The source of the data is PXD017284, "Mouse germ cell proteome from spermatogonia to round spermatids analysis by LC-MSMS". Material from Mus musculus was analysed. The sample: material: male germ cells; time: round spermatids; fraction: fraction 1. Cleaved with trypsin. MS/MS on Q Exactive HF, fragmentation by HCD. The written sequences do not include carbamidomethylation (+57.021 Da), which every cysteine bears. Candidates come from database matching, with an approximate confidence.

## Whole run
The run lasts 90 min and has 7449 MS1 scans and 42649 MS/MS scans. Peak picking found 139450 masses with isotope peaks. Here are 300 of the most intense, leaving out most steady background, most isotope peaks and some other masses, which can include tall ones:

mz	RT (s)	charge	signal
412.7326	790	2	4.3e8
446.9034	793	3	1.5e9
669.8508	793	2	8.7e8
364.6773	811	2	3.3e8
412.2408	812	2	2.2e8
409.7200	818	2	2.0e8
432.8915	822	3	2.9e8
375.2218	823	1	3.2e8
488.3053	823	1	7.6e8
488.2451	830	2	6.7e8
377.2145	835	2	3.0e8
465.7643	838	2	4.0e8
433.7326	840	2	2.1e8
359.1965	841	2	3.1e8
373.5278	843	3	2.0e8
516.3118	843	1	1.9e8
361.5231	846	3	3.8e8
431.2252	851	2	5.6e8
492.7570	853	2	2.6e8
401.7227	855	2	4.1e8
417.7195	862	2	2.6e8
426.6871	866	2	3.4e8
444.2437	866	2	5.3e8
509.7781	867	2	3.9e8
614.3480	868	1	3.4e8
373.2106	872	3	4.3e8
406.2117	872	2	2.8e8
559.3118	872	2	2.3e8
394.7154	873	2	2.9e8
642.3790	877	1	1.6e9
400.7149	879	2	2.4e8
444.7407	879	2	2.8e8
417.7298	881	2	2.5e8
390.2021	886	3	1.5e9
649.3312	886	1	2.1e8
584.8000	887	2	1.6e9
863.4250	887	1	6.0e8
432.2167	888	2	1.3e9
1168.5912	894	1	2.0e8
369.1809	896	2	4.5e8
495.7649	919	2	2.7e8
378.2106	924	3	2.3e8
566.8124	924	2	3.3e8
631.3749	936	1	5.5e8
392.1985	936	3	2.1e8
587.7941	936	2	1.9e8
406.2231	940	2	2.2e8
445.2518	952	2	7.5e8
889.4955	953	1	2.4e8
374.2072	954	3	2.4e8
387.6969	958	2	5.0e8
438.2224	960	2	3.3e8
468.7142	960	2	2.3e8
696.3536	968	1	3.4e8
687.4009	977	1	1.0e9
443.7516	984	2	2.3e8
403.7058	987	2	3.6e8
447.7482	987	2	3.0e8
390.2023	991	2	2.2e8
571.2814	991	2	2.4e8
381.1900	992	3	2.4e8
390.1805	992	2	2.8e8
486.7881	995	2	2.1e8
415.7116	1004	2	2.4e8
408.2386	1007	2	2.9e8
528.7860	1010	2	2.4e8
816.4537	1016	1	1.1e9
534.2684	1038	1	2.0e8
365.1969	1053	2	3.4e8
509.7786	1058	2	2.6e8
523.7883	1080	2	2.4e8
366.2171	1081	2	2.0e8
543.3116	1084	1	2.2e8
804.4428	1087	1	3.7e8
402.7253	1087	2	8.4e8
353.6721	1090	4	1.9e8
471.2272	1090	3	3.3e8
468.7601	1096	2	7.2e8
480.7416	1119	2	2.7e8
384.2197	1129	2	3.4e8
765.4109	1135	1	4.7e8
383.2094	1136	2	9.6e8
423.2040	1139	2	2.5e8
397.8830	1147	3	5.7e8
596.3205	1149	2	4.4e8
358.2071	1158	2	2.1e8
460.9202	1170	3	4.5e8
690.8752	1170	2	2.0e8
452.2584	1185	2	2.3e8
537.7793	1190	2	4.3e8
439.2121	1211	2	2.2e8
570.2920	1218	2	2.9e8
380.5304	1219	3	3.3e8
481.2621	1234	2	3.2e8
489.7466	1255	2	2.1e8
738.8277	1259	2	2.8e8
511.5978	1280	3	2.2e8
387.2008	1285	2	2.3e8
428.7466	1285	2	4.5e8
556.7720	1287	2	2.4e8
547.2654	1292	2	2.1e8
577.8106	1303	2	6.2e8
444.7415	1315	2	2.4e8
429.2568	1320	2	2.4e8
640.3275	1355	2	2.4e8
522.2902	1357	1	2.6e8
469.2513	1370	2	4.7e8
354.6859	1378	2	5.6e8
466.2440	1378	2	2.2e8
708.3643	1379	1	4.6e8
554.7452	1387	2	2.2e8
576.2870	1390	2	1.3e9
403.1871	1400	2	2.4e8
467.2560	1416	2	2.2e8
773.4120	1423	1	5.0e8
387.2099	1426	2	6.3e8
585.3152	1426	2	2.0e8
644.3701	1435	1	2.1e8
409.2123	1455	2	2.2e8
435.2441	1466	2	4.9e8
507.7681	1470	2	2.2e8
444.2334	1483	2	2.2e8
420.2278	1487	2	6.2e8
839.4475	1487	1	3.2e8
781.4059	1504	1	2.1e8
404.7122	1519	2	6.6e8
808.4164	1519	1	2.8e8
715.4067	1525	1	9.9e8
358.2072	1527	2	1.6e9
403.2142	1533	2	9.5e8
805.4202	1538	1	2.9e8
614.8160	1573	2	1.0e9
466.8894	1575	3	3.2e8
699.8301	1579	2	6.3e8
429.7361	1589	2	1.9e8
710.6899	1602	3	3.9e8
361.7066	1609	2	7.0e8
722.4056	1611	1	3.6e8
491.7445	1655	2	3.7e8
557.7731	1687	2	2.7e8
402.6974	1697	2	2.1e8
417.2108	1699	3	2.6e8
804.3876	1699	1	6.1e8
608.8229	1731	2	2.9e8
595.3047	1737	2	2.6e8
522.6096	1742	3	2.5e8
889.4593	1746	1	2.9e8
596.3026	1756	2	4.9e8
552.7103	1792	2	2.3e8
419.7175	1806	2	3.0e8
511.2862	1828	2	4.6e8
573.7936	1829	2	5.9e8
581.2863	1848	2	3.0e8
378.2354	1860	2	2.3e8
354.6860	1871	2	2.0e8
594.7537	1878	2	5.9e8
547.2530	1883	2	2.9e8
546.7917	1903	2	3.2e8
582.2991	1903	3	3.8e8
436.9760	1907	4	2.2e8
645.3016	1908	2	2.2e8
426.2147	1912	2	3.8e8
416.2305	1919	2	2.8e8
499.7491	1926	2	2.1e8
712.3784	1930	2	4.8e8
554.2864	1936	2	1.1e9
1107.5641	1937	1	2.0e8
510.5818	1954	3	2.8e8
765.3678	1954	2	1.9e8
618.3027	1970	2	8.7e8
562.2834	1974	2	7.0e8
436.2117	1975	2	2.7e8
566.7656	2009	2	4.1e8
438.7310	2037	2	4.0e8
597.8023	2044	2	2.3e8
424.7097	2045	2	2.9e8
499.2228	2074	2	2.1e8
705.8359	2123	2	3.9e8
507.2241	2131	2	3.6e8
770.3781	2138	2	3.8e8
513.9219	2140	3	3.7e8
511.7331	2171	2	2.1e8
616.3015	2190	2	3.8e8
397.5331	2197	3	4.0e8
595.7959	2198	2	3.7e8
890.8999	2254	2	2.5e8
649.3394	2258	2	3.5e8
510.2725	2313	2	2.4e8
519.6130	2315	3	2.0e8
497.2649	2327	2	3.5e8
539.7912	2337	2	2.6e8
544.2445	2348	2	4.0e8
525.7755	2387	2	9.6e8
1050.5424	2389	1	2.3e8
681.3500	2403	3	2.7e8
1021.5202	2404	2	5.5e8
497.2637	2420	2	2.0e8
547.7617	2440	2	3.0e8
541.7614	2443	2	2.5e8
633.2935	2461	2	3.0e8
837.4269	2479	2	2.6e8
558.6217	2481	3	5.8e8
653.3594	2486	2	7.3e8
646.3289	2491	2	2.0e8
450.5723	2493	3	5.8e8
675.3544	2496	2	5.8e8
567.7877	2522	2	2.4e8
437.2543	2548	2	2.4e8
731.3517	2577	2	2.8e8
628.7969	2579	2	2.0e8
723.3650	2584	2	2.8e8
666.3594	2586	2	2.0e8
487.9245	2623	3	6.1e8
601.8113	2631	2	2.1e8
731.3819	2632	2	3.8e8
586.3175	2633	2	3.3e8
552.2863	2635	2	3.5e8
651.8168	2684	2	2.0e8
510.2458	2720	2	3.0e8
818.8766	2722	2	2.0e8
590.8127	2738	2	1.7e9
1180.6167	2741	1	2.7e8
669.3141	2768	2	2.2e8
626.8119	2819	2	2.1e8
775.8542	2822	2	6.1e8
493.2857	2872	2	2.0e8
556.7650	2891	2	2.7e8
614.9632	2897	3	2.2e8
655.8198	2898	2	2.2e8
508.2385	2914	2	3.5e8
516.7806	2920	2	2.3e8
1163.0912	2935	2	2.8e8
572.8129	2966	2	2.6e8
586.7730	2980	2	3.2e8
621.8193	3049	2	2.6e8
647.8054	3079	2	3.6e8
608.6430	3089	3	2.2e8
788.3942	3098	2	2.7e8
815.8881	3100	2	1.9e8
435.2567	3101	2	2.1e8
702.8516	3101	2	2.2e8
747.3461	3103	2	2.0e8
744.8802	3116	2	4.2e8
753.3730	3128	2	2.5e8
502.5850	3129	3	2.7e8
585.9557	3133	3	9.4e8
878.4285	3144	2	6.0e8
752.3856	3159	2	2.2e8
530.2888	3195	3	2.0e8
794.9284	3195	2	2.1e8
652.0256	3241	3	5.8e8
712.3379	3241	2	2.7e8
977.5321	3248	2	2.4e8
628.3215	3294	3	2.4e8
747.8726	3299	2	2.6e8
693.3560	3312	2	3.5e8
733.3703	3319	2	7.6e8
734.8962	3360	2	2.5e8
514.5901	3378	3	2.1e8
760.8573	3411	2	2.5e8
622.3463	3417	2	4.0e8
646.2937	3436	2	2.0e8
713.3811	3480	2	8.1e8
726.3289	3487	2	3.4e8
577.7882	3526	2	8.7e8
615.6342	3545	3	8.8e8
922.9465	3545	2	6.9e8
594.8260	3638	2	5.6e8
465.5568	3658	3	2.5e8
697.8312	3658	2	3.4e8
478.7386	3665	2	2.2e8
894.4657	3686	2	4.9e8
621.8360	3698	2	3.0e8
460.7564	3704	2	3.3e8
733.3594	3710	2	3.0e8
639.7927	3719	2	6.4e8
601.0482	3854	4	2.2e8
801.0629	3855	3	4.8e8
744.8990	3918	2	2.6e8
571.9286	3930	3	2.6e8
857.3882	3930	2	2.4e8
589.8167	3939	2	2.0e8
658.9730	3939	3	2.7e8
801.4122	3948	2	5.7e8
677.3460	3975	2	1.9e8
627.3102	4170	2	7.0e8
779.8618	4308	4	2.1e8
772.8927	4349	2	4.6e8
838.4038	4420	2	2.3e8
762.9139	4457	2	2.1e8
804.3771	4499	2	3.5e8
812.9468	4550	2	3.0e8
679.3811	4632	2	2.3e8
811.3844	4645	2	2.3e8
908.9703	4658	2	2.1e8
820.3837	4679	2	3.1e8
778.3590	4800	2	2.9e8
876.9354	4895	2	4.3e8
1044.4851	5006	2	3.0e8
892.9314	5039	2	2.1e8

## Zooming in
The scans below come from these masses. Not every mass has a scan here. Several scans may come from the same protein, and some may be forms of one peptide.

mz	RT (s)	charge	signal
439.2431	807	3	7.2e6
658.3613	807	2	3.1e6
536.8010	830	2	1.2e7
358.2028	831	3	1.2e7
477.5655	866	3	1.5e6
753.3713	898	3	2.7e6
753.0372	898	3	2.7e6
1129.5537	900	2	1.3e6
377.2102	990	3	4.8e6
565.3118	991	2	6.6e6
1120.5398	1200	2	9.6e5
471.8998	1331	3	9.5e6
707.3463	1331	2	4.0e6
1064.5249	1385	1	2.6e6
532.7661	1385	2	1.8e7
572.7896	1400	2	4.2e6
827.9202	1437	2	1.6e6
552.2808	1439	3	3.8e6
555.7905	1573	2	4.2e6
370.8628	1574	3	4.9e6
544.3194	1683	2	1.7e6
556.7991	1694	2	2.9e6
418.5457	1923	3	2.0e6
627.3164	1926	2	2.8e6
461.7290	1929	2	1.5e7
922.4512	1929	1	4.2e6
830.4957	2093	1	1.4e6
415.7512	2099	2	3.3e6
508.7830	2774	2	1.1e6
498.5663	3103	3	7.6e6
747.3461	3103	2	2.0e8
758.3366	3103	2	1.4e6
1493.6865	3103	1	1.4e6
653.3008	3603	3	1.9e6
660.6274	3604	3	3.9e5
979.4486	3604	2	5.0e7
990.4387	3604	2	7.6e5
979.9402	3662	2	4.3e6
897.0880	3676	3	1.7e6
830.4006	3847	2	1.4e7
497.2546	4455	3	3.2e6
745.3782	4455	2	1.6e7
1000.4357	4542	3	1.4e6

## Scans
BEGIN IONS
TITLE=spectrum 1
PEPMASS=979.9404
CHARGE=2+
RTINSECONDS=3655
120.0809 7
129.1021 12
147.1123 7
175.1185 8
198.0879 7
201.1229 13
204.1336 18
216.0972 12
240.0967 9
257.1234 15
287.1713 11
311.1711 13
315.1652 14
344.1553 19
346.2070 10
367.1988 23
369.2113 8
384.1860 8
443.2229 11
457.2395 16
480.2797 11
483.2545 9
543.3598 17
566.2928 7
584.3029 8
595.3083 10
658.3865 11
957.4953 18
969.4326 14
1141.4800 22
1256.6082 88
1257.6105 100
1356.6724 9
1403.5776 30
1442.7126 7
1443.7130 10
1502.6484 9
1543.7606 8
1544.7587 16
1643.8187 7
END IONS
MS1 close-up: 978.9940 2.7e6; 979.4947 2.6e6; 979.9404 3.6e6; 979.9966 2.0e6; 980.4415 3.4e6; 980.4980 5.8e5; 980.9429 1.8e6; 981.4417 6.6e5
Peak identities: y1 = 147.1123 | y2 = 204.1336 | y3 = 367.1988 | y4 = 480.2797 | y5 = 595.3083 | y8 = 969.4326 | y10 = 1141.4800 | y12 = 1403.5776 | y13 = 1502.6484 | b2 = 201.1229 | b4 = 457.2395 | y1-H2O = 129.1021 | b3-H2O = 311.1711 | internal SQQ = 344.1553 | internal SQQV = 443.2229 | imm(F) = 120.0809
Proposed peptide: ISQQVFDGN[+0.9840]NMEDIYGK (confidence 95%)
Protein: Mannose-6-phosphate isomerase (Mpi, Q924M7)

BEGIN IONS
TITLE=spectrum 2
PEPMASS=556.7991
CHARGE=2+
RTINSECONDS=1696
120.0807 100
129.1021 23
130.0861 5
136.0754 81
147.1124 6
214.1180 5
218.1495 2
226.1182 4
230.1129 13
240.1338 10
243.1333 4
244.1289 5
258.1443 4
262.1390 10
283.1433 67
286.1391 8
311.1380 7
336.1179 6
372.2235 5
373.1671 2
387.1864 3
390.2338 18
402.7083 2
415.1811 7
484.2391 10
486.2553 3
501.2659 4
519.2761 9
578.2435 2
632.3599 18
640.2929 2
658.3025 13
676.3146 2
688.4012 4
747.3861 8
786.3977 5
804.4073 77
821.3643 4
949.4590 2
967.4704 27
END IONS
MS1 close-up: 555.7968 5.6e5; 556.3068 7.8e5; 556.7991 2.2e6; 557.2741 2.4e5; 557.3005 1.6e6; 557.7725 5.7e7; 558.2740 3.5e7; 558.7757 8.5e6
Peak identities: y1 = 147.1124 | y2 = 218.1495 | y6 = 688.4012 | y1-H2O = 129.1021 | y1-NH3 = 130.0861 | b9-NH3 = 949.4590
Proposed peptide: [-17.0265]-QAELDKVQAK (confidence 90%)
Protein: Dynein axonemal heavy chain 8 (Dnah8, Q91XQ0)
Likely interfering peptide: FYGDLEKDK, 2+, precursor 557.77. Ions: y2 = 262.1390 | b2 = 311.1380 | y3 = 390.2338 | y4 = 519.2761 | y5 = 632.3599 | y6 = 747.3861 | y7 = 804.4073 | y8 = 967.4704

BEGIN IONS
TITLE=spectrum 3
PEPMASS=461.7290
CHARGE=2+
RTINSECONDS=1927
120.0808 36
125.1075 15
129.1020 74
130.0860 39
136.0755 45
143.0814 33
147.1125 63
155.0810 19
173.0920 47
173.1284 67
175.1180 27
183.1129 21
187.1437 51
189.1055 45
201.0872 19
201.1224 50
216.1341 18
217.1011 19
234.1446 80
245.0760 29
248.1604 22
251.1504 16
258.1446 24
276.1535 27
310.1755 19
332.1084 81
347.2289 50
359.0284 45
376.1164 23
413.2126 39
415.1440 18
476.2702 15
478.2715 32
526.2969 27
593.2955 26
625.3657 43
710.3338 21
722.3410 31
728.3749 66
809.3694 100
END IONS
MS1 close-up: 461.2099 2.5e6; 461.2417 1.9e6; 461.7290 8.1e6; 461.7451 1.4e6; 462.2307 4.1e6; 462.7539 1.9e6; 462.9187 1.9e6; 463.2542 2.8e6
Peak identities: y1 = 147.1125 | y2 = 234.1446 | y3 = 347.2289 | y4 = 478.2715 | y5 = 593.2955 | y6 = 722.3410 | y7 = 809.3694 | b2 = 201.1224 | y1-H2O = 129.1020 | y1-NH3 = 130.0860 | y2-H2O = 216.1341 | b2-H2O = 183.1129 | a2 = 173.1284 | internal SED = 332.1084 | internal EDM = 376.1164
Proposed peptide: LSEDMLSK (confidence 99%)
Protein: Dynein axonemal heavy chain 8 (Dnah8, Q91XQ0)

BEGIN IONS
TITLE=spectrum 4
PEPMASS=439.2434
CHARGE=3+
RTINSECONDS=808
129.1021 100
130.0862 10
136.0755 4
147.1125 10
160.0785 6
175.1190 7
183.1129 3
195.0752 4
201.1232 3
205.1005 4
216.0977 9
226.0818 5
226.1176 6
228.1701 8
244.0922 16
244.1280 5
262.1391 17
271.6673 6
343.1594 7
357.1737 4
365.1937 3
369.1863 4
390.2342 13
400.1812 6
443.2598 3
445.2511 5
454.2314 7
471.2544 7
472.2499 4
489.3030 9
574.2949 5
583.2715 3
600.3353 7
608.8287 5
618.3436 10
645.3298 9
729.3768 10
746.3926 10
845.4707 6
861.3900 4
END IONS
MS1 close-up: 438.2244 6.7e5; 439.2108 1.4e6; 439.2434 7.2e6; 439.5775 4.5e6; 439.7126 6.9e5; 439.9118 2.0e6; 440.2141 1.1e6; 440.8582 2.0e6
Peak identities: y1 = 147.1125 | y2 = 262.1391 | y3 = 390.2342 | y4 = 489.3030 | y5 = 618.3436 | y7 = 845.4707 | y10^2+ = 608.8287 | b2 = 228.1701 | b4 = 471.2544 | y1-H2O = 129.1021 | y1-NH3 = 130.0862 | y2-H2O = 244.1280 | y5-H2O = 600.3353 | y6-NH3 = 729.3768 | y6-NH3^2+ = 365.1937 | b4-NH3 = 454.2314 | a4 = 443.2598 | internal NEV = 343.1594 | internal EVQ = 357.1737
Proposed peptide: VKNEVQEVKDK (confidence 99%)
Protein: Dynein axonemal heavy chain 8 (Dnah8, Q91XQ0)

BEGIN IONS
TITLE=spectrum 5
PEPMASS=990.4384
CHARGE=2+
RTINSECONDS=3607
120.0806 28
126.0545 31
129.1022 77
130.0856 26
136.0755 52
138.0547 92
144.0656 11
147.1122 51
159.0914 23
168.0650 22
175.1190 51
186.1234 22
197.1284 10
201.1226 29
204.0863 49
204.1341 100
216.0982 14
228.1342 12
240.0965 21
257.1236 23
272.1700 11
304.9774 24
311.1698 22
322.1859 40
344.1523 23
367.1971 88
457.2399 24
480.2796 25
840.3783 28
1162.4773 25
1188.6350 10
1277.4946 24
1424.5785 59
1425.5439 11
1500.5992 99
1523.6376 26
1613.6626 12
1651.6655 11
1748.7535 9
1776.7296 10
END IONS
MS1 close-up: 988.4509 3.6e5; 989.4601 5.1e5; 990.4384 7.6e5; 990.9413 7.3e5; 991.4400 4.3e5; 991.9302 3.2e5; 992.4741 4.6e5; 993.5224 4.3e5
Against scan 1, the neutral mass is about 21.00 Da heavier. Shared peaks include scan 1's b2, b4, y1, y2, y3 and y4. Moved by the same mass: scan 1's y12 to 1424.5785, y13 to 1523.6376.
Peak identities: y1 = 147.1122 | y2 = 204.1341 | y3 = 367.1971 | y4 = 480.2796 | y11 = 1277.4946 | y12 = 1424.5785 | y13 = 1523.6376 | b2 = 201.1226 | b4 = 457.2399 | b7 = 840.3783 | b13 = 1500.5992 | b14 = 1613.6626 | b15 = 1776.7296 | y1-H2O = 129.1022 | y1-NH3 = 130.0856 | y2-H2O = 186.1234 | b3-H2O = 311.1698 | a15 = 1748.7535 | internal SQ = 216.0982 | internal QV = 228.1342 | internal QQ = 257.1236 | internal SQQ = 344.1523 | imm(F) = 120.0806 | imm(Y) = 136.0755
Proposed peptide: ISQQVFDGNNMEDIYGK, carrying a sodium ion in place of a proton (+21.982 Da) at an undetermined site (confidence 90%)
Protein: Mannose-6-phosphate isomerase (Mpi, Q924M7)

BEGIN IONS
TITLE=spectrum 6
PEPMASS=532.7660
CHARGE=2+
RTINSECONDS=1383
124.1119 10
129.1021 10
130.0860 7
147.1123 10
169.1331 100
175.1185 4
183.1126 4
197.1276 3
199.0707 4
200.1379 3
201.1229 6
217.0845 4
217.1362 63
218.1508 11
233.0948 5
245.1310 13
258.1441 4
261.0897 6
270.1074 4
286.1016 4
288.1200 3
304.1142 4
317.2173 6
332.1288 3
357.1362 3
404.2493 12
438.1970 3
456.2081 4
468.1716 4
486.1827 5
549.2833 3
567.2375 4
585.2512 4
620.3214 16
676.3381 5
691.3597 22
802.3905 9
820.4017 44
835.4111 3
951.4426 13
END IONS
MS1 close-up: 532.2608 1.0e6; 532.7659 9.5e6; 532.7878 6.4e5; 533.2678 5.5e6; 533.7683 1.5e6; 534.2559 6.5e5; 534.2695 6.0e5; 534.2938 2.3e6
Peak identities: y1 = 147.1123 | y2 = 218.1508 | y3 = 317.2173 | y4 = 404.2493 | y6 = 620.3214 | y7 = 691.3597 | y8 = 820.4017 | y9 = 951.4426 | b2 = 245.1310 | y1-H2O = 129.1021 | y1-NH3 = 130.0860 | y2-H2O = 200.1379 | y2-NH3 = 201.1229 | y5-H2O^2+ = 258.1441 | y8-H2O = 802.3905 | a2 = 217.1362 | internal ME-CO = 233.0948 | internal ME = 261.0897 | internal EAS-H2O = 270.1074 | internal SES-H2O = 286.1016 | internal EAS = 288.1200 | internal SES = 304.1142 | internal MEA = 332.1288
Proposed peptide: LMEASESVAK (confidence 99%)
Protein: Dynein axonemal heavy chain 8 (Dnah8, Q91XQ0)

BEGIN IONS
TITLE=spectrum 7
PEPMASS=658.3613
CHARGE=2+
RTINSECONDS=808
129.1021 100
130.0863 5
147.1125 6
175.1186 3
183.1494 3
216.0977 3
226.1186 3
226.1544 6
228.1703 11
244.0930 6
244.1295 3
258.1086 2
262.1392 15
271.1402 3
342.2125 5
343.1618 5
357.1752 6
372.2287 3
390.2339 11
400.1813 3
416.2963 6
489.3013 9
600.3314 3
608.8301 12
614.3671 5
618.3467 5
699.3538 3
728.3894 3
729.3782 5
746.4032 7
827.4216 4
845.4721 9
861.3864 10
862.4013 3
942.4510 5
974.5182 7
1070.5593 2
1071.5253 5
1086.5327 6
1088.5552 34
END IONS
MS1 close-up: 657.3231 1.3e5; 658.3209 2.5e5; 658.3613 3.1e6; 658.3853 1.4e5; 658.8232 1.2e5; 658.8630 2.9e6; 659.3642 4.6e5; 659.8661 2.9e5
Same neutral mass as scan 4, in a different charge state and at about the same time. Recurring here: that scan's b2, y1, y2, y3, y4, y5, y7 and y10^2+.
Peak identities: y1 = 147.1125 | y2 = 262.1392 | y3 = 390.2339 | y4 = 489.3013 | y5 = 618.3467 | y6 = 746.4032 | y7 = 845.4721 | y8 = 974.5182 | y9 = 1088.5552 | y10^2+ = 608.8301 | b2 = 228.1703 | b3 = 342.2125 | b7 = 827.4216 | y1-H2O = 129.1021 | y1-NH3 = 130.0863 | y2-H2O = 244.1295 | y5-H2O = 600.3314 | y6-H2O = 728.3894 | y6-NH3 = 729.3782 | y9-NH3 = 1071.5253 | internal NE-CO = 216.0977 | internal NE = 244.0930 | internal QE = 258.1086 | internal NEV = 343.1618 | internal EVQ = 357.1752
Proposed peptide: VKNEVQEVKDK (confidence 99%)
Protein: Dynein axonemal heavy chain 8 (Dnah8, Q91XQ0)

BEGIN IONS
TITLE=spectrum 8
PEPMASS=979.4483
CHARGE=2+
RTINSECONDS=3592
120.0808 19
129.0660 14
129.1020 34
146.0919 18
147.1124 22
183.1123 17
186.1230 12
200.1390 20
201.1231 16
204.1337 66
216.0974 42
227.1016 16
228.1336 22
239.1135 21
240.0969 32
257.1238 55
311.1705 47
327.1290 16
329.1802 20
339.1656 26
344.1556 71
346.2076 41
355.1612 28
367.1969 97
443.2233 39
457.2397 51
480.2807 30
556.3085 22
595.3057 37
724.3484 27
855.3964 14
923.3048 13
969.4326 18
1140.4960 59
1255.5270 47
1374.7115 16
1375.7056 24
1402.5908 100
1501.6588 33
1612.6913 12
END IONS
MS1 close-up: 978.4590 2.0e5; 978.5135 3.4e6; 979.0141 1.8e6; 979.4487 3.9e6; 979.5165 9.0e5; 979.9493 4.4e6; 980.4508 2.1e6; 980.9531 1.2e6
Relative to scan 1, this peptide measures about 0.98 Da lighter. Shared peaks include that scan's b2, b4, y1, y2, y3, y4, y5 and y8. Moved by the same mass: that scan's y10 to 1140.4960, y12 to 1402.5908, y13 to 1501.6588.
Peak identities: y1 = 147.1124 | y2 = 204.1337 | y3 = 367.1969 | y4 = 480.2807 | y5 = 595.3057 | y6 = 724.3484 | y7 = 855.3964 | y8 = 969.4326 | y10 = 1140.4960 | y11 = 1255.5270 | y12 = 1402.5908 | y13 = 1501.6588 | b2 = 201.1231 | b3 = 329.1802 | b4 = 457.2397 | b5 = 556.3085 | y1-H2O = 129.1020 | y2-H2O = 186.1230 | y14-NH3 = 1612.6913 | b2-H2O = 183.1123 | b3-H2O = 311.1705 | internal QV-CO = 200.1390 | internal SQ = 216.0974 | internal QV = 228.1336 | internal QQ = 257.1238 | internal SQQ = 344.1556 | internal SQQV = 443.2233 | imm(F) = 120.0808
Proposed peptide: ISQQVFDGNNMEDIYGK (confidence 99%)
Protein: Mannose-6-phosphate isomerase (Mpi, Q924M7)

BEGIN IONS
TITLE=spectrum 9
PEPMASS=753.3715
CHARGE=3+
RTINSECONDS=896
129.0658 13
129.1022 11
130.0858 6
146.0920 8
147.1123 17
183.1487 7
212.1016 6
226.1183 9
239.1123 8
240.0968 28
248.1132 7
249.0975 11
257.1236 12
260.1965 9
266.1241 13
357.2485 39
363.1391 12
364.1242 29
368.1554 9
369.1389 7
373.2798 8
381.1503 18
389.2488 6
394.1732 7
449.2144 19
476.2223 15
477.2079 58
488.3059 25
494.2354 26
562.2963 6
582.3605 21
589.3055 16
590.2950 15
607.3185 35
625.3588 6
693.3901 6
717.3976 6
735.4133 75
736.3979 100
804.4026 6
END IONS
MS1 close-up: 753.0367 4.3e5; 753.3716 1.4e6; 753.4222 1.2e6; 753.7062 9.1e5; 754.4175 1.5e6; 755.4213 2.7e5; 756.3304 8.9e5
Peak identities: y1 = 147.1123 | y2 = 260.1965 | y3 = 357.2485 | y5 = 582.3605 | b2 = 257.1236 | y1-H2O = 129.1022 | y1-NH3 = 130.0858 | y6-NH3 = 693.3901 | b2-H2O = 239.1123 | b2-NH3 = 240.0968 | b3-H2O = 368.1554 | b3-NH3 = 369.1389
Proposed peptide: QQEQQQHQQQQQQPQPLK as its M+1 isotope (confidence 90%)
Protein: Protein FAM170B (Fam170b, E9PXT9)

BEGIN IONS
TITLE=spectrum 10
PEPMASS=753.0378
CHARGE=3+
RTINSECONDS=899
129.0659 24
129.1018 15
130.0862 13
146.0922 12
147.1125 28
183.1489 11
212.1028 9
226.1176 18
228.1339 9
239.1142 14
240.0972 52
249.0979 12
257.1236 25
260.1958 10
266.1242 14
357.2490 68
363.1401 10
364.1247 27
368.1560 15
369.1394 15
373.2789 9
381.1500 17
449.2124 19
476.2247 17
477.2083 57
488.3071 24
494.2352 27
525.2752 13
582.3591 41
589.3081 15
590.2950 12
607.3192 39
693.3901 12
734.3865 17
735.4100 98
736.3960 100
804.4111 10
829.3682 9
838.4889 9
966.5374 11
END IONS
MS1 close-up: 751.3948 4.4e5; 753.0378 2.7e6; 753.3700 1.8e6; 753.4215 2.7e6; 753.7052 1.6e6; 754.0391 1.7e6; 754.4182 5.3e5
Peak identities: y1 = 147.1125 | y2 = 260.1958 | y3 = 357.2490 | y5 = 582.3591 | y8 = 966.5374 | b2 = 257.1236 | y1-H2O = 129.1018 | y1-NH3 = 130.0862 | y6-NH3 = 693.3901 | b2-H2O = 239.1142 | b2-NH3 = 240.0972 | b3-H2O = 368.1560 | b3-NH3 = 369.1394 | b13-H2O^2+ = 829.3682
Proposed peptide: QQEQQQHQQQQQQPQPLK (confidence 90%)
Protein: Protein FAM170B (Fam170b, E9PXT9)

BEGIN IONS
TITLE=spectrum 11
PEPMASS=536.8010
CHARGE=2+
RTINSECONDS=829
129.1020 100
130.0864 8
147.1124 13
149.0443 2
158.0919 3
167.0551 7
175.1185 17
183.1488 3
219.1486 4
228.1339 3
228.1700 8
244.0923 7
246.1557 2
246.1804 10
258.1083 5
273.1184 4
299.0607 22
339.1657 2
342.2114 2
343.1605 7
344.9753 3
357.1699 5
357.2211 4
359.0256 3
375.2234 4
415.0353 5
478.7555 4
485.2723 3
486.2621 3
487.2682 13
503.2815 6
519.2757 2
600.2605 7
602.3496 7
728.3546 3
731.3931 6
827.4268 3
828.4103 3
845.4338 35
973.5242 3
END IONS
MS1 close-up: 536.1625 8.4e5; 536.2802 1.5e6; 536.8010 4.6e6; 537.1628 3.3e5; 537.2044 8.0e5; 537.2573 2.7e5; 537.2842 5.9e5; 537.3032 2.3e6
Against scan 7, the neutral mass is about 243.12 Da lighter. Recurring here: scan 7's b2, b3, b7 and y1. Shifted by that mass: that scan's y4 to 246.1804 (y2 here), y5 to 375.2234 (y3 here), y6 to 503.2815 (y4 here), y7 to 602.3496 (y5 here), y8 to 731.3931 (y6 here).
Peak identities: y1 = 147.1124 | y2 = 246.1804 | y3 = 375.2234 | y4 = 503.2815 | y5 = 602.3496 | y6 = 731.3931 | y7 = 845.4338 | y8 = 973.5242 | y8^2+ = 487.2682 | b2 = 228.1700 | b3 = 342.2114 | b7 = 827.4268 | y1-H2O = 129.1020 | y1-NH3 = 130.0864 | y4-H2O = 485.2723 | y7-NH3 = 828.4103 | y8-NH3^2+ = 478.7555 | internal NEV = 343.1605
Proposed peptide: VKNEVQEVK (confidence 99%)
Protein: Dynein axonemal heavy chain 8 (Dnah8, Q91XQ0)

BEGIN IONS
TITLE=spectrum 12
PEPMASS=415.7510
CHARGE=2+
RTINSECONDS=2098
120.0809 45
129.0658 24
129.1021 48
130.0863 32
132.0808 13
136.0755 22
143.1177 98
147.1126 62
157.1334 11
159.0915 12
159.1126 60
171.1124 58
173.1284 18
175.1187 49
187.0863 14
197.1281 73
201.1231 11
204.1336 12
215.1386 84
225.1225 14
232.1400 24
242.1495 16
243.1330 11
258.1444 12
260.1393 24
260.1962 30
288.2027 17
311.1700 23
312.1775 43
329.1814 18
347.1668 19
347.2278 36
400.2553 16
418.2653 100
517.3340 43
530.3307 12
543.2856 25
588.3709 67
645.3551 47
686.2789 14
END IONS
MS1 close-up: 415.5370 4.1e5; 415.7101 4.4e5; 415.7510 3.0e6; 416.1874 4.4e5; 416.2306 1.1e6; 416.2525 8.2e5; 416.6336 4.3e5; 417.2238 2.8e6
Peak identities: y1 = 147.1126 | y2 = 260.1962 | y3 = 347.2278 | y4 = 418.2653 | y5 = 517.3340 | y6 = 588.3709 | b2 = 243.1330 | y1-H2O = 129.1021 | y1-NH3 = 130.0863 | y4-H2O = 400.2553 | y4-NH3^2+ = 201.1231 | b2-H2O = 225.1225 | a2 = 215.1386 | internal AVA = 242.1495 | internal VAS = 258.1444 | internal AVAS = 329.1814
Proposed peptide: ELAVASIK (confidence 99%)
Protein: Dynein axonemal heavy chain 8 (Dnah8, Q91XQ0)

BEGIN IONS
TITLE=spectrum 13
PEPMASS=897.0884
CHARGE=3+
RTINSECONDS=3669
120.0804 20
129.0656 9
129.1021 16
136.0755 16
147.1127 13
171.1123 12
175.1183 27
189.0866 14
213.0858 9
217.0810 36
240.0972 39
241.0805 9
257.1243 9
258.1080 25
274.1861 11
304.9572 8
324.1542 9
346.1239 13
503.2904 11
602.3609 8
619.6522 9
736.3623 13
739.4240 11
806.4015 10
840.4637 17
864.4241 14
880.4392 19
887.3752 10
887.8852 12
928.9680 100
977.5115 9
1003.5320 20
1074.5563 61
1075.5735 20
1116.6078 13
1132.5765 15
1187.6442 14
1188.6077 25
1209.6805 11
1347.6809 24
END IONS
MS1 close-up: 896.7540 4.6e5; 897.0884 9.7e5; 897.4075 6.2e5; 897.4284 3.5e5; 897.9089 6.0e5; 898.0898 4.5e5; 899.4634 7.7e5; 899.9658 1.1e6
Peak identities: y1 = 175.1183 | y2 = 274.1861 | y4 = 503.2904 | y5 = 602.3609 | y6 = 739.4240 | y7 = 840.4637 | y8 = 1003.5320 | y9 = 1116.6078 | y10 = 1187.6442 | y11 = 1347.6809 | y15^2+ = 880.4392 | y16^2+ = 928.9680 | b2 = 217.0810 | b3 = 346.1239 | a2 = 189.0866 | internal EQ-H2O = 240.0972 | internal QQ = 257.1243 | internal EQ = 258.1080 | internal PPE = 324.1542 | imm(Y) = 136.0755
Proposed peptide: SEEQQETPPESVCALYTHVQTVR as its M+1 isotope (confidence 99%)
Protein: Protein FAM170B (Fam170b, E9PXT9)

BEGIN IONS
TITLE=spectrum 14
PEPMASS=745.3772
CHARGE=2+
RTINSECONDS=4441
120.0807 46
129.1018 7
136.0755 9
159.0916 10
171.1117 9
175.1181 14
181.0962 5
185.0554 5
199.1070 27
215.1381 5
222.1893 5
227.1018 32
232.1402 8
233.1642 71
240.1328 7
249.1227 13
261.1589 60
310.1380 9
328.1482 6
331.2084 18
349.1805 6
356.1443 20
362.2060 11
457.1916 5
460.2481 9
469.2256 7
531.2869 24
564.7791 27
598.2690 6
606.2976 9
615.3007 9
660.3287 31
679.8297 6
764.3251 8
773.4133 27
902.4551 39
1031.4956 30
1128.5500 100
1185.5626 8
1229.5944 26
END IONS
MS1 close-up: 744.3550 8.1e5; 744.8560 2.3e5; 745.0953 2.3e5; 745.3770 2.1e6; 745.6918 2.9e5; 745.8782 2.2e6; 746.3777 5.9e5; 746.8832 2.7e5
Peak identities: y1 = 175.1181 | y2 = 232.1402 | y3 = 331.2084 | y4 = 460.2481 | y5 = 531.2869 | y6 = 660.3287 | y7 = 773.4133 | y8 = 902.4551 | y9 = 1031.4956 | y10 = 1128.5500 | y10^2+ = 564.7791 | y11 = 1229.5944 | y11^2+ = 615.3007 | b2 = 261.1589 | b3 = 362.2060 | y11-H2O^2+ = 606.2976 | y12-H2O^2+ = 679.8297 | a2 = 233.1642 | internal TP-CO = 171.1117 | internal TP-H2O = 181.0962 | internal TP = 199.1070 | internal PE = 227.1018 | internal FT = 249.1227 | internal TPE-H2O = 310.1380 | internal TPE = 328.1482 | internal PEE = 356.1443 | internal TPEE = 457.1916 | internal PEEL = 469.2256 | internal PEELE = 598.2690 | imm(F) = 120.0807
Proposed peptide: IFTPEELEAEVGR (confidence 99%)
Protein: Heat shock 70 kDa protein 13 (Hspa13, Q8BM72)

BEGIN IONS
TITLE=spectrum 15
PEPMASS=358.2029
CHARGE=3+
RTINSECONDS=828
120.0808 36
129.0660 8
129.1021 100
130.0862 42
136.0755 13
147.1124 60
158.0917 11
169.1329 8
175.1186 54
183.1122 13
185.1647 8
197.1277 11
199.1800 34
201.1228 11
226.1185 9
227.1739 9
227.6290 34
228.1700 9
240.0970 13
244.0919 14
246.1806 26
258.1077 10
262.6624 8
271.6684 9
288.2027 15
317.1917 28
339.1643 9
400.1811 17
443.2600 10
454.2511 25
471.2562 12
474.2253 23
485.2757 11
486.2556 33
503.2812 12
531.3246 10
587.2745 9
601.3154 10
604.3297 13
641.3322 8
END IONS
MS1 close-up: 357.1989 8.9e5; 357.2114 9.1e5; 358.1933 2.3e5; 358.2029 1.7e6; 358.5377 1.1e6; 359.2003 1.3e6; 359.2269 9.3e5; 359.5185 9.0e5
The same neutral mass as scan 11, at another charge and at about the same time. The peaks in common include that scan's b2, y1, y2 and y4.
Peak identities: y1 = 147.1124 | y2 = 246.1806 | y4 = 503.2812 | b2 = 228.1700 | b4 = 471.2562 | y1-H2O = 129.1021 | y1-NH3 = 130.0862 | y4-H2O = 485.2757 | y4-NH3 = 486.2556 | a4 = 443.2600
Proposed peptide: VKNEVQEVK (confidence 99%)
Protein: Dynein axonemal heavy chain 8 (Dnah8, Q91XQ0)

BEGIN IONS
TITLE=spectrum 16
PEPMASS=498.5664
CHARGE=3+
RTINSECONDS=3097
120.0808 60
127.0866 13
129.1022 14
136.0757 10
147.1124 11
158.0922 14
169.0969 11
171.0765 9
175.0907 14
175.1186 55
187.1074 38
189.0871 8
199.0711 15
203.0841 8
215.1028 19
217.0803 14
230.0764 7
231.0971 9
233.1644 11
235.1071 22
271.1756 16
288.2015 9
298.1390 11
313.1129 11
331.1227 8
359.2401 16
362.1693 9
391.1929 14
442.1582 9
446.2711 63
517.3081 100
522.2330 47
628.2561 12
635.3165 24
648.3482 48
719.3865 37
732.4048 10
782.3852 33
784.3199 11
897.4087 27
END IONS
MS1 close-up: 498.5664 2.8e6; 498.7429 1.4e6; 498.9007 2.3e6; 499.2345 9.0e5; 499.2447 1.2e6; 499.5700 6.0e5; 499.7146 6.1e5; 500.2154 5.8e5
Peak identities: y1 = 175.1186 | y2 = 288.2015 | y3 = 359.2401 | y4 = 446.2711 | y5 = 517.3081 | y6 = 648.3482 | y7 = 719.3865 | b2 = 217.0803 | y1-NH3 = 158.0922 | y2-NH3 = 271.1756 | b2-H2O = 199.0711 | b3-H2O = 298.1390 | b7-H2O = 628.2561 | a2 = 189.0871 | internal SV-H2O = 169.0969 | internal AM-CO = 175.0907 | internal SV = 187.1074 | internal AM = 203.0841 | internal GGD = 230.0764 | internal TE = 231.0971 | internal GGDT = 331.1227
Proposed peptide: ESVGGDTEAMASALR (confidence 99%)
Protein: Mannose-6-phosphate isomerase (Mpi, Q924M7)
Likely interfering peptide: VDFLMSER, 2+, precursor 498.74. Ions: b2 = 215.1028 | b3 = 362.1693 | y3 = 391.1929 | y4 = 522.2330 | y5 = 635.3165 | y6 = 782.3852 | y7 = 897.4087

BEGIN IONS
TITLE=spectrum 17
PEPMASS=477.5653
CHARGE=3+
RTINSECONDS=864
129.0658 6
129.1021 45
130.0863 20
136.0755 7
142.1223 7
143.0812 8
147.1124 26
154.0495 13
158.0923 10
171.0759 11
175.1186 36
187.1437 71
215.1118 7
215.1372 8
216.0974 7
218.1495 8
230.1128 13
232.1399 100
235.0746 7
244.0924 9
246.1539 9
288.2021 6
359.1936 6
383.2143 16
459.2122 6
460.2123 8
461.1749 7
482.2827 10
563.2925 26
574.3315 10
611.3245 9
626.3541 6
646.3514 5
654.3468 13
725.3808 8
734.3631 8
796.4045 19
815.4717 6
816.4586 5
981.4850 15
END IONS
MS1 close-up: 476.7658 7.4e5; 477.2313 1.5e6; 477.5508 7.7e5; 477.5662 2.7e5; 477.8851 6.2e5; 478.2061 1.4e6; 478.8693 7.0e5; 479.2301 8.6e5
Peak identities: y1 = 175.1186 | y2 = 246.1539 | y3 = 383.2143 | y4 = 482.2827 | y5 = 611.3245 | y7 = 796.4045 | y9 = 981.4850 | b2 = 215.1372 | y1-NH3 = 158.0923 | a2 = 187.1437
Proposed peptide: TISM[+15.9949]GQGQEVHAR as its M+1 isotope (confidence 99%)
Protein: Dynein axonemal heavy chain 8 (Dnah8, Q91XQ0)

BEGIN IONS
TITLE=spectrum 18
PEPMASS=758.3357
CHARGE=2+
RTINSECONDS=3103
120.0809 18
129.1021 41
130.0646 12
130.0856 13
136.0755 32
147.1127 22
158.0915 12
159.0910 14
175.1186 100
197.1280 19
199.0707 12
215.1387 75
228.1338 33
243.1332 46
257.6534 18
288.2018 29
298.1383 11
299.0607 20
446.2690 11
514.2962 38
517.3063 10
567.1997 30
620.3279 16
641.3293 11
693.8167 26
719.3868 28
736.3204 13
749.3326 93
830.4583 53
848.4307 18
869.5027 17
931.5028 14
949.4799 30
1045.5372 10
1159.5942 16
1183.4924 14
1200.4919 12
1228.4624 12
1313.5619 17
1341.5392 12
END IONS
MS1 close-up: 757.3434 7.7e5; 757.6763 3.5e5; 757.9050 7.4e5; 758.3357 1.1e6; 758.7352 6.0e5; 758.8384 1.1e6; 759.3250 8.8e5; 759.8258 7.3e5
Compared with scan 16, the neutral mass is about 21.98 Da heavier. Shared peaks include that scan's y1, y2, y4, y5 and y7.
Peak identities: y1 = 175.1186 | y2 = 288.2018 | y4 = 446.2690 | y5 = 517.3063 | y7 = 719.3868 | y8 = 848.4307 | y9 = 949.4799 | y14^2+ = 693.8167 | b6 = 567.1997 | b13 = 1228.4624 | b14 = 1341.5392 | y1-NH3 = 158.0915 | y12-NH3 = 1183.4924 | b2-H2O = 199.0707 | b3-H2O = 298.1383 | a14 = 1313.5619 | parent-H2O^2+ = 749.3326
Proposed peptide: ESVGGDTEAMASALR + a sodium ion in place of a proton (+21.982 Da) (site open) (confidence 90%)
Protein: Mannose-6-phosphate isomerase (Mpi, Q924M7)

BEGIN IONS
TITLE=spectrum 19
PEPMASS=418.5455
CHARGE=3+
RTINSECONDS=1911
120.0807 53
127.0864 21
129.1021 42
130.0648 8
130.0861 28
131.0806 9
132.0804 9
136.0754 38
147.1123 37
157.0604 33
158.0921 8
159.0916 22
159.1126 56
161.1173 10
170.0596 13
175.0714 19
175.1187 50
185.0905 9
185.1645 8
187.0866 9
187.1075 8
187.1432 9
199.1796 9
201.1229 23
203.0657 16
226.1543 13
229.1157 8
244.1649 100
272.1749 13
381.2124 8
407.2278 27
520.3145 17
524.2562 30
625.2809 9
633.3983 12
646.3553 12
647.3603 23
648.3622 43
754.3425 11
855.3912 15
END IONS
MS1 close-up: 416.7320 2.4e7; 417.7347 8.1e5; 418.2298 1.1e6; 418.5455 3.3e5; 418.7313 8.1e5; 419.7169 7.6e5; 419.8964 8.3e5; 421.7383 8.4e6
Peak identities: y1 = 175.1187 | y4 = 524.2562 | y6 = 754.3425 | y7 = 855.3912 | y1-NH3 = 158.0921 | imm(W) = 159.0916
Proposed peptide: VWITTEPHDR (confidence 90%)
Protein: Dynein axonemal heavy chain 8 (Dnah8, Q91XQ0)

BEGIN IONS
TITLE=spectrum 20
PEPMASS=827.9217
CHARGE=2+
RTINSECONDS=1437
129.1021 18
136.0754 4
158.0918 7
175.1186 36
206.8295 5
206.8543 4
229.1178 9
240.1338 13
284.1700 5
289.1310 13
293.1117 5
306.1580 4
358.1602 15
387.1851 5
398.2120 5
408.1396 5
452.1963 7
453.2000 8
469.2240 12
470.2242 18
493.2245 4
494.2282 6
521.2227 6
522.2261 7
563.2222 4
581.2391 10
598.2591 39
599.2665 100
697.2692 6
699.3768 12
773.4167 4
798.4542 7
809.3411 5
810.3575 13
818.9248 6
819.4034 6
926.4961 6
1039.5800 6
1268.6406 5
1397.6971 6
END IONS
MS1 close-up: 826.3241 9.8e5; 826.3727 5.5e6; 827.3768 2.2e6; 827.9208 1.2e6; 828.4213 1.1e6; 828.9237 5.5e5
Peak identities: y2 = 284.1700 | y3 = 398.2120 | y6 = 699.3768 | y7 = 798.4542 | y8 = 926.4961 | y9 = 1039.5800 | y11 = 1268.6406 | y12 = 1397.6971 | b3 = 387.1851 | y1-H2O = 129.1021 | b2-H2O = 240.1338 | b8-NH3^2+ = 470.2242 | parent-H2O^2+ = 818.9248 | parent-NH3^2+ = 819.4034
Proposed peptide: EKENDLQVTSLNHK (confidence 99%)
Protein: Dynein axonemal heavy chain 8 (Dnah8, Q91XQ0)

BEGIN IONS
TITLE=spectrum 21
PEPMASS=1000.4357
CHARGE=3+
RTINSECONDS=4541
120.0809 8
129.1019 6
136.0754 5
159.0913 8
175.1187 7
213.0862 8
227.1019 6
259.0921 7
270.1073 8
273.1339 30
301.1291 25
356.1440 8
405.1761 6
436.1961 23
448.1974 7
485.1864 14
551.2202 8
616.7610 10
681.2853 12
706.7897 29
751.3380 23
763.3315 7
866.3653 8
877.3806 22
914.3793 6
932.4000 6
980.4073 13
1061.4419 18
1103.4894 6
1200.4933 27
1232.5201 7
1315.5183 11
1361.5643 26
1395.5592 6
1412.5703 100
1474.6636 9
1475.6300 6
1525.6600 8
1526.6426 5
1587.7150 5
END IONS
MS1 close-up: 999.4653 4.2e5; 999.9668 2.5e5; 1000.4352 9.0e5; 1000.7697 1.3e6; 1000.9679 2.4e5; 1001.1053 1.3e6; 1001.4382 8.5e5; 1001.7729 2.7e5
Peak identities: y1 = 175.1187 | y3 = 436.1961 | y4 = 551.2202 | y6 = 751.3380 | y7 = 866.3653 | y8 = 980.4073 | y10 = 1200.4933 | y11 = 1315.5183 | y12 = 1412.5703 | y12^2+ = 706.7897 | y13 = 1525.6600 | y13^2+ = 763.3315 | b2 = 301.1291 | b3 = 448.1974 | b7 = 877.3806 | b10 = 1232.5201 | b10^2+ = 616.7610 | b11 = 1361.5643 | b11^2+ = 681.2853 | a2 = 273.1339 | internal PD = 213.0862 | internal PE = 227.1019 | internal EE = 259.0921 | internal PDG = 270.1073 | internal PEE = 356.1440 | internal PEEE = 485.1864 | imm(F) = 120.0809 | imm(Y) = 136.0754 | imm(W) = 159.0913
Proposed peptide: NWFDKDAPEEEIIPDGYNDSLDTCR (confidence 99%)
Protein: Dynein axonemal heavy chain 8 (Dnah8, Q91XQ0)

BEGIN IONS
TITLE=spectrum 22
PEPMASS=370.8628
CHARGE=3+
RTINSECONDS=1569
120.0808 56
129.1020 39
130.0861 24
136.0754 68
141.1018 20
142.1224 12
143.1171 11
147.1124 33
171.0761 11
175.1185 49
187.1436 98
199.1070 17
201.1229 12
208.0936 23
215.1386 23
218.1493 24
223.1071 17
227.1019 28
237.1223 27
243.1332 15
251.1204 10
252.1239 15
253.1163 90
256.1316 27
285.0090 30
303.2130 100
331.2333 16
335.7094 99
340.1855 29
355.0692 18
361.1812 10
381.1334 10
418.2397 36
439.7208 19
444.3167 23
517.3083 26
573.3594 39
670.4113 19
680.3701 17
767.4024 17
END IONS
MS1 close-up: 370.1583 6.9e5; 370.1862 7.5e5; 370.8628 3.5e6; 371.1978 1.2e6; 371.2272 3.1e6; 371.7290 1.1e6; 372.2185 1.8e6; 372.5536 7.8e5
Peak identities: y1 = 175.1185 | y2 = 303.2130 | y3 = 418.2397 | y4 = 517.3083 | y5 = 680.3701 | y6 = 767.4024 | b2 = 215.1386 | y7-H2O^2+ = 439.7208 | a2 = 187.1436 | imm(Y) = 136.0754
Proposed peptide: TIESYVDKR (confidence 99%)
Protein: Dynein axonemal heavy chain 8 (Dnah8, Q91XQ0) (or a close relative)
Likely interfering peptide: APELLAK, 2+, precursor 371.23. Ions: y1 = 147.1124 | y2 = 218.1493 | y3 = 331.2333 | y4 = 444.3167 | y5 = 573.3594 | y6 = 670.4113

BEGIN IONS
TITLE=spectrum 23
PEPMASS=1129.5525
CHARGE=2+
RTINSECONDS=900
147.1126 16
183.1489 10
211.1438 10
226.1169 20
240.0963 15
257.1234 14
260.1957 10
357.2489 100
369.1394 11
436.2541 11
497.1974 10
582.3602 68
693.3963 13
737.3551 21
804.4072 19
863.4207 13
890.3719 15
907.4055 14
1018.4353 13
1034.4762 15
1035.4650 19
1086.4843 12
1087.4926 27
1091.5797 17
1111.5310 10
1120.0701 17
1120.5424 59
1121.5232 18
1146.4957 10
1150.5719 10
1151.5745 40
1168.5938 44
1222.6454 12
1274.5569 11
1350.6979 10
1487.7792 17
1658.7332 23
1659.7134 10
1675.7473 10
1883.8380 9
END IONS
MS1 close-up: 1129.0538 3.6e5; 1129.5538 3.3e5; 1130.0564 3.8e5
Peak identities: y1 = 147.1126 | y2 = 260.1957 | y3 = 357.2489 | y5 = 582.3602 | y10 = 1222.6454 | y11 = 1350.6979 | y12 = 1487.7792 | b2 = 257.1234 | b7 = 907.4055 | b8 = 1035.4650 | b13 = 1675.7473 | y6-NH3 = 693.3963 | b2-NH3 = 240.0963 | b3-NH3 = 369.1394 | b4-NH3 = 497.1974 | b7-NH3 = 890.3719 | b8-NH3 = 1018.4353 | b9-NH3 = 1146.4957 | b10-NH3 = 1274.5569 | b13-NH3 = 1658.7332 | b15-NH3 = 1883.8380 | parent-NH3^2+ = 1120.5424 | internal PL-CO = 183.1489 | internal PL = 211.1438 | internal QP = 226.1169 | internal PQPL = 436.2541
Proposed peptide: QQEQQQHQQQQQQPQPLK as its M+1 isotope (confidence 90%)
Protein: Protein FAM170B (Fam170b, E9PXT9)

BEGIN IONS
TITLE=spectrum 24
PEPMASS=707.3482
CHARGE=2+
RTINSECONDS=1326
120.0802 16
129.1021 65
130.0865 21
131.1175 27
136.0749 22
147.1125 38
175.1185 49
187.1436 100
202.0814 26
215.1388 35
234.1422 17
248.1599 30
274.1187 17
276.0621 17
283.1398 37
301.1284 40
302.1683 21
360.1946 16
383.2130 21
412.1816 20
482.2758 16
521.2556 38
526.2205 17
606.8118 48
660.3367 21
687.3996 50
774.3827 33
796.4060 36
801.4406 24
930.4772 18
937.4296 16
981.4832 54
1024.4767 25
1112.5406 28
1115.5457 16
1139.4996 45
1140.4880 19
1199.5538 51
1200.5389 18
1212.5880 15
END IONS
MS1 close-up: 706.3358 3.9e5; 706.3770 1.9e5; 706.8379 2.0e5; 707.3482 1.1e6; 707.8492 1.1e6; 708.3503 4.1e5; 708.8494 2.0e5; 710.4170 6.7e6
Peak identities: y1 = 175.1185 | y3 = 383.2130 | y4 = 482.2758 | y7 = 796.4060 | y9 = 981.4832 | y11 = 1199.5538 | b2 = 215.1388 | b3 = 302.1683 | a2 = 187.1436
Proposed peptide: TISMGQGQEVHAR (confidence 95%)
Protein: Dynein axonemal heavy chain 8 (Dnah8, Q91XQ0)

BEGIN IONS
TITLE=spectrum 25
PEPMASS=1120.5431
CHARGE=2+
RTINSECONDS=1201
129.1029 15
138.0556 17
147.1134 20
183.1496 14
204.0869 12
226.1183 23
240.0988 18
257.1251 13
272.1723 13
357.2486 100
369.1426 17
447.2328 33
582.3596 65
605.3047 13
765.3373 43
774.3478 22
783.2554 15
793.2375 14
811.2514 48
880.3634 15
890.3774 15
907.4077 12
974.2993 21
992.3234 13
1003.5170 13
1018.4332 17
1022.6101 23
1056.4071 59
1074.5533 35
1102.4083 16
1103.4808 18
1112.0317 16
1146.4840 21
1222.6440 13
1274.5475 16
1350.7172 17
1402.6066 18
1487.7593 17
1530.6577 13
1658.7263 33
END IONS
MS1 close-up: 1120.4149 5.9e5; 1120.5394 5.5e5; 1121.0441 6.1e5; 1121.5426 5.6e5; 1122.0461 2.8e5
Against scan 10, this peptide measures about 17.02 Da lighter. Shared peaks include scan 10's y1, y3 and y5. Moved by the same mass: that scan's b2 to 240.0988.
Peak identities: y1 = 147.1134 | y3 = 357.2486 | y5 = 582.3596 | y10 = 1222.6440 | y11 = 1350.7172 | y12 = 1487.7593 | b2 = 240.0988 | b3 = 369.1426 | b7 = 890.3774 | b8 = 1018.4332 | b9 = 1146.4840 | b10 = 1274.5475 | b11 = 1402.6066 | b12 = 1530.6577 | b13 = 1658.7263 | y1-H2O = 129.1029 | parent-NH3^2+ = 1112.0317 | internal QP = 226.1183 | internal QQ = 257.1251
Proposed peptide: [-17.0265]-QQEQQQHQQQQQQPQPLK (confidence 99%)
Protein: Protein FAM170B (Fam170b, E9PXT9)

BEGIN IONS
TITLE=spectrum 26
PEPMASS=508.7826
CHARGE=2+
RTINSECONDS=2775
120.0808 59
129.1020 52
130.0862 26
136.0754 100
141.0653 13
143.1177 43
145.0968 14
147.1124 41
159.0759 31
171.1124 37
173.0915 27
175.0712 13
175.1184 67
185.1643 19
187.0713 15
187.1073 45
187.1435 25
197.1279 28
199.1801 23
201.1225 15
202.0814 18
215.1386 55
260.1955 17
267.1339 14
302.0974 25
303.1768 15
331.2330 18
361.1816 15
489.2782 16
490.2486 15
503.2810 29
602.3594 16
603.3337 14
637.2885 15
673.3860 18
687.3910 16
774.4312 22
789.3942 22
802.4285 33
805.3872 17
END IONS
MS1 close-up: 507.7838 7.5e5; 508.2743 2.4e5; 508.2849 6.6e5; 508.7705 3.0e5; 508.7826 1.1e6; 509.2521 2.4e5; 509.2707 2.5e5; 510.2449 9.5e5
Peak identities: y1 = 147.1124 | y2 = 260.1955 | y3 = 331.2330 | y5 = 503.2810 | y7 = 673.3860 | y8 = 774.4312 | y1-H2O = 129.1020 | y1-NH3 = 130.0862 | a2 = 215.1386
Proposed peptide: ELTGLGN[+0.9840]ALK (confidence 98%)
Protein: Very long-chain specific acyl-CoA dehydrogenase, mitochondrial (Acadvl, P50544)

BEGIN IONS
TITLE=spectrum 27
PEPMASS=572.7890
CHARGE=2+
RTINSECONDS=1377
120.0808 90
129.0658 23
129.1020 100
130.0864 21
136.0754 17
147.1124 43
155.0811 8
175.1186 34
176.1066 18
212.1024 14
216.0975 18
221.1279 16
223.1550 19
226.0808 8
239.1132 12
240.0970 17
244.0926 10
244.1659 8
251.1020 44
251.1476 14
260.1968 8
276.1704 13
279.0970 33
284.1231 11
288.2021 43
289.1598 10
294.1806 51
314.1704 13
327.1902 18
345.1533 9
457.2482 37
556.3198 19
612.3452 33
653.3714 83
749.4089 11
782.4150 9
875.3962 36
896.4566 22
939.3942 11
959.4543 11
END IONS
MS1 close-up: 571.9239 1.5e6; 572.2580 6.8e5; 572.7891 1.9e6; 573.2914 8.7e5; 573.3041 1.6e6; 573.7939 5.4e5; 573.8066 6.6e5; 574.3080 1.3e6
Peak identities: y1 = 175.1186 | y5 = 556.3198 | y6 = 653.3714 | y6^2+ = 327.1902 | y7 = 782.4150 | y8 = 896.4566 | b3-H2O = 345.1533 | a2 = 221.1279 | imm(F) = 120.0808
Proposed peptide: FTNEPPQGVR (confidence 99%)
Protein: Dynein axonemal heavy chain 8 (Dnah8, Q91XQ0)

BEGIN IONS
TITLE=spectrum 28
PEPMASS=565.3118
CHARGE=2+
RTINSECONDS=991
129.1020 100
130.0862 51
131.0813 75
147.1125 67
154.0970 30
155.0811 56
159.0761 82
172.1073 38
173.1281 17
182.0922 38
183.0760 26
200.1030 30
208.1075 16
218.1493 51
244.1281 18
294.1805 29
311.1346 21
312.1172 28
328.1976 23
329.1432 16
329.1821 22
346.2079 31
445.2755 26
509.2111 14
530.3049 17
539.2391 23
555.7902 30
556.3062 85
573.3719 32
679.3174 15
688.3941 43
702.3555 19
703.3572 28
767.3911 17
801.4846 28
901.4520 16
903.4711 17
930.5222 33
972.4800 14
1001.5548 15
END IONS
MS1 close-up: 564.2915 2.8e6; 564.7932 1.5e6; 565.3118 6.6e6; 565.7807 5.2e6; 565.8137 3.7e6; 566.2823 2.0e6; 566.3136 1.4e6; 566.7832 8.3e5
Relative to scan 2, the neutral mass is about 17.03 Da heavier. Recurring here: that scan's y1, y2 and y6.
Peak identities: y1 = 147.1125 | y2 = 218.1493 | y3 = 346.2079 | y4 = 445.2755 | y5 = 573.3719 | y6 = 688.3941 | y7 = 801.4846 | y8 = 930.5222 | y9 = 1001.5548 | b2 = 200.1030 | b3 = 329.1432 | y1-H2O = 129.1020 | y1-NH3 = 130.0862 | y3-H2O = 328.1976 | y3-NH3 = 329.1821 | b2-H2O = 182.0922 | b2-NH3 = 183.0760 | b3-H2O = 311.1346 | b3-NH3 = 312.1172 | b5-H2O = 539.2391 | b7-NH3 = 767.3911 | a2 = 172.1073 | parent-H2O^2+ = 556.3062 | internal DK = 244.1281
Proposed peptide: QAELDKVQAK (confidence 99%)
Protein: Dynein axonemal heavy chain 8 (Dnah8, Q91XQ0)

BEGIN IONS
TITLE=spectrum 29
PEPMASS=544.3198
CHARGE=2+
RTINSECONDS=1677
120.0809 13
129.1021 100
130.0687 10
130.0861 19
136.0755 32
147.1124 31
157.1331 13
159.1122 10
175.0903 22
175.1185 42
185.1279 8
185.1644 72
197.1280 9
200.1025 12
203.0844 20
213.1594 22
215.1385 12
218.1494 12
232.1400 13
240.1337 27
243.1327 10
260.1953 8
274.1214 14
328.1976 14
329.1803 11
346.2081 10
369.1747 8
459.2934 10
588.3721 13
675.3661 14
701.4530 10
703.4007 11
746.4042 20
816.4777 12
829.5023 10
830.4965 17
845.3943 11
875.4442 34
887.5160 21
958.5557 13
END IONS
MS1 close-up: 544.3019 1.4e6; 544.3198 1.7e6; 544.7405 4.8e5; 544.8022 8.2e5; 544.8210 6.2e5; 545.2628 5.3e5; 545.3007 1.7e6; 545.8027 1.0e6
Against scan 12, this peptide measures about 257.14 Da heavier. The peaks in common include scan 12's y1, y2 and y6.
Peak identities: y1 = 147.1124 | y2 = 260.1953 | y6 = 588.3721 | y7 = 701.4530 | y8 = 830.4965 | y1-H2O = 129.1021 | y1-NH3 = 130.0861 | b2-H2O = 240.1337 | b3-H2O = 369.1747
Proposed peptide: EKELAVASIK (confidence 99%)
Protein: Dynein axonemal heavy chain 8 (Dnah8, Q91XQ0)
Likely interfering peptide: VIEASEIQAK, 2+, precursor 544.30. Ions: b2 = 213.1594 | y2 = 218.1494 | y3 = 346.2081 | y4 = 459.2934 | y6 = 675.3661 | y7 = 746.4042 | y8 = 875.4442

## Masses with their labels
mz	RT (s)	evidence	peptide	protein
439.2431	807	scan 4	VKNEVQEVKDK	Dnah8
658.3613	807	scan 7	VKNEVQEVKDK	Dnah8
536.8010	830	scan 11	VKNEVQEVK	Dnah8
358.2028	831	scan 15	VKNEVQEVK	Dnah8
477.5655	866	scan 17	TISM[+15.9949]GQGQEVHAR as its M+1 isotope	Dnah8
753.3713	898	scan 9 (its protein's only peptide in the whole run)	QQEQQQHQQQQQQPQPLK as its M+1 isotope	Fam170b (rests on one peptide)
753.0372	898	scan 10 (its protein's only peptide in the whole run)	QQEQQQHQQQQQQPQPLK	Fam170b (rests on one peptide)
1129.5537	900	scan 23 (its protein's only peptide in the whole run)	QQEQQQHQQQQQQPQPLK as its M+1 isotope	Fam170b (rests on one peptide)
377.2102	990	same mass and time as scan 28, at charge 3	QAELDKVQAK	Dnah8
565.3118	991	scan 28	QAELDKVQAK	Dnah8
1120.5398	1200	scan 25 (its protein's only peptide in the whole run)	[-17.0265]-QQEQQQHQQQQQQPQPLK	Fam170b (rests on one peptide)
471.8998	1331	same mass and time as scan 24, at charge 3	TISMGQGQEVHAR	Dnah8
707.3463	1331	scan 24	TISMGQGQEVHAR	Dnah8
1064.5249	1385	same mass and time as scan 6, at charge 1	LMEASESVAK	Dnah8
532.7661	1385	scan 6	LMEASESVAK	Dnah8
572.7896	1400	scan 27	FTNEPPQGVR	Dnah8
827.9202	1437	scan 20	EKENDLQVTSLNHK	Dnah8
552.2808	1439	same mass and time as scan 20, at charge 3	EKENDLQVTSLNHK	Dnah8
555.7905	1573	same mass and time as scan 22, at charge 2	TIESYVDKR	Dnah8 (or a close relative)
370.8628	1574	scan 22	TIESYVDKR	Dnah8 (or a close relative)
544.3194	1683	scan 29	EKELAVASIK	Dnah8
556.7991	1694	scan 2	[-17.0265]-QAELDKVQAK	Dnah8
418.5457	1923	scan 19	VWITTEPHDR	Dnah8
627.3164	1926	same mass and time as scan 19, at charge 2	VWITTEPHDR	Dnah8
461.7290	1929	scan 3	LSEDMLSK	Dnah8
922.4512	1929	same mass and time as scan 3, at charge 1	LSEDMLSK	Dnah8
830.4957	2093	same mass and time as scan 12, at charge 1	ELAVASIK	Dnah8
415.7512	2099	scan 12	ELAVASIK	Dnah8
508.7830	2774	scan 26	ELTGLGN[+0.9840]ALK	Acadvl
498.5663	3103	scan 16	ESVGGDTEAMASALR	Mpi
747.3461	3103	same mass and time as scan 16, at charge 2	ESVGGDTEAMASALR	Mpi
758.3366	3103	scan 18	ESVGGDTEAMASALR with a sodium ion in place of a proton (+21.982 Da); the site is not settled	Mpi
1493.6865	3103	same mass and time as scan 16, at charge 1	ESVGGDTEAMASALR	Mpi
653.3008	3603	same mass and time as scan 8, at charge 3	ISQQVFDGNNMEDIYGK	Mpi
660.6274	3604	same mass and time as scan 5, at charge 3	ISQQVFDGNNMEDIYGK with a sodium ion in place of a proton (+21.982 Da) (unlocalised)	Mpi
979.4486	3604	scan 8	ISQQVFDGNNMEDIYGK	Mpi
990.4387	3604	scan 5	ISQQVFDGNNMEDIYGK plus a sodium ion in place of a proton (+21.982 Da), site not determined	Mpi
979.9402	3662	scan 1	ISQQVFDGN[+0.9840]NMEDIYGK	Mpi
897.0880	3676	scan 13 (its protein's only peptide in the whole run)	SEEQQETPPESVCALYTHVQTVR as its M+1 isotope	Fam170b (rests on one peptide)
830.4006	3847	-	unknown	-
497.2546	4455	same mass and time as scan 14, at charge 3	IFTPEELEAEVGR	Hspa13
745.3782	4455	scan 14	IFTPEELEAEVGR	Hspa13
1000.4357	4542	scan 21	NWFDKDAPEEEIIPDGYNDSLDTCR	Dnah8

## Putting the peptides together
- Scans 1, 5, 8, 16 and 18: 2 peptides of Mannose-6-phosphate isomerase (Mpi, Q924M7). These scans cover residues 181-195 and 220-236 of its 423 residues.
- Scans 2, 3, 4, 6, 7, 11, 12, 15, 17, 19, 20, 21, 22, 24, 27, 28 and 29: 13 peptides of Dynein axonemal heavy chain 8 (Dnah8, Q91XQ0). These scans cover residues 2738-2746, 3315-3324, 3333-3342, 3360-3370, 3560-3569, 3724-3737, 4077-4101, 4178-4190, 4234-4243, 4255-4264 and 4465-4472 of its 4731 residues. 1 of the peptides could also come from a close relative.
- Scans 9, 10, 13, 23 and 25: 2 peptides of Protein FAM170B (Fam170b, E9PXT9). These scans cover residues 96-118 and 300-317 of its 378 residues.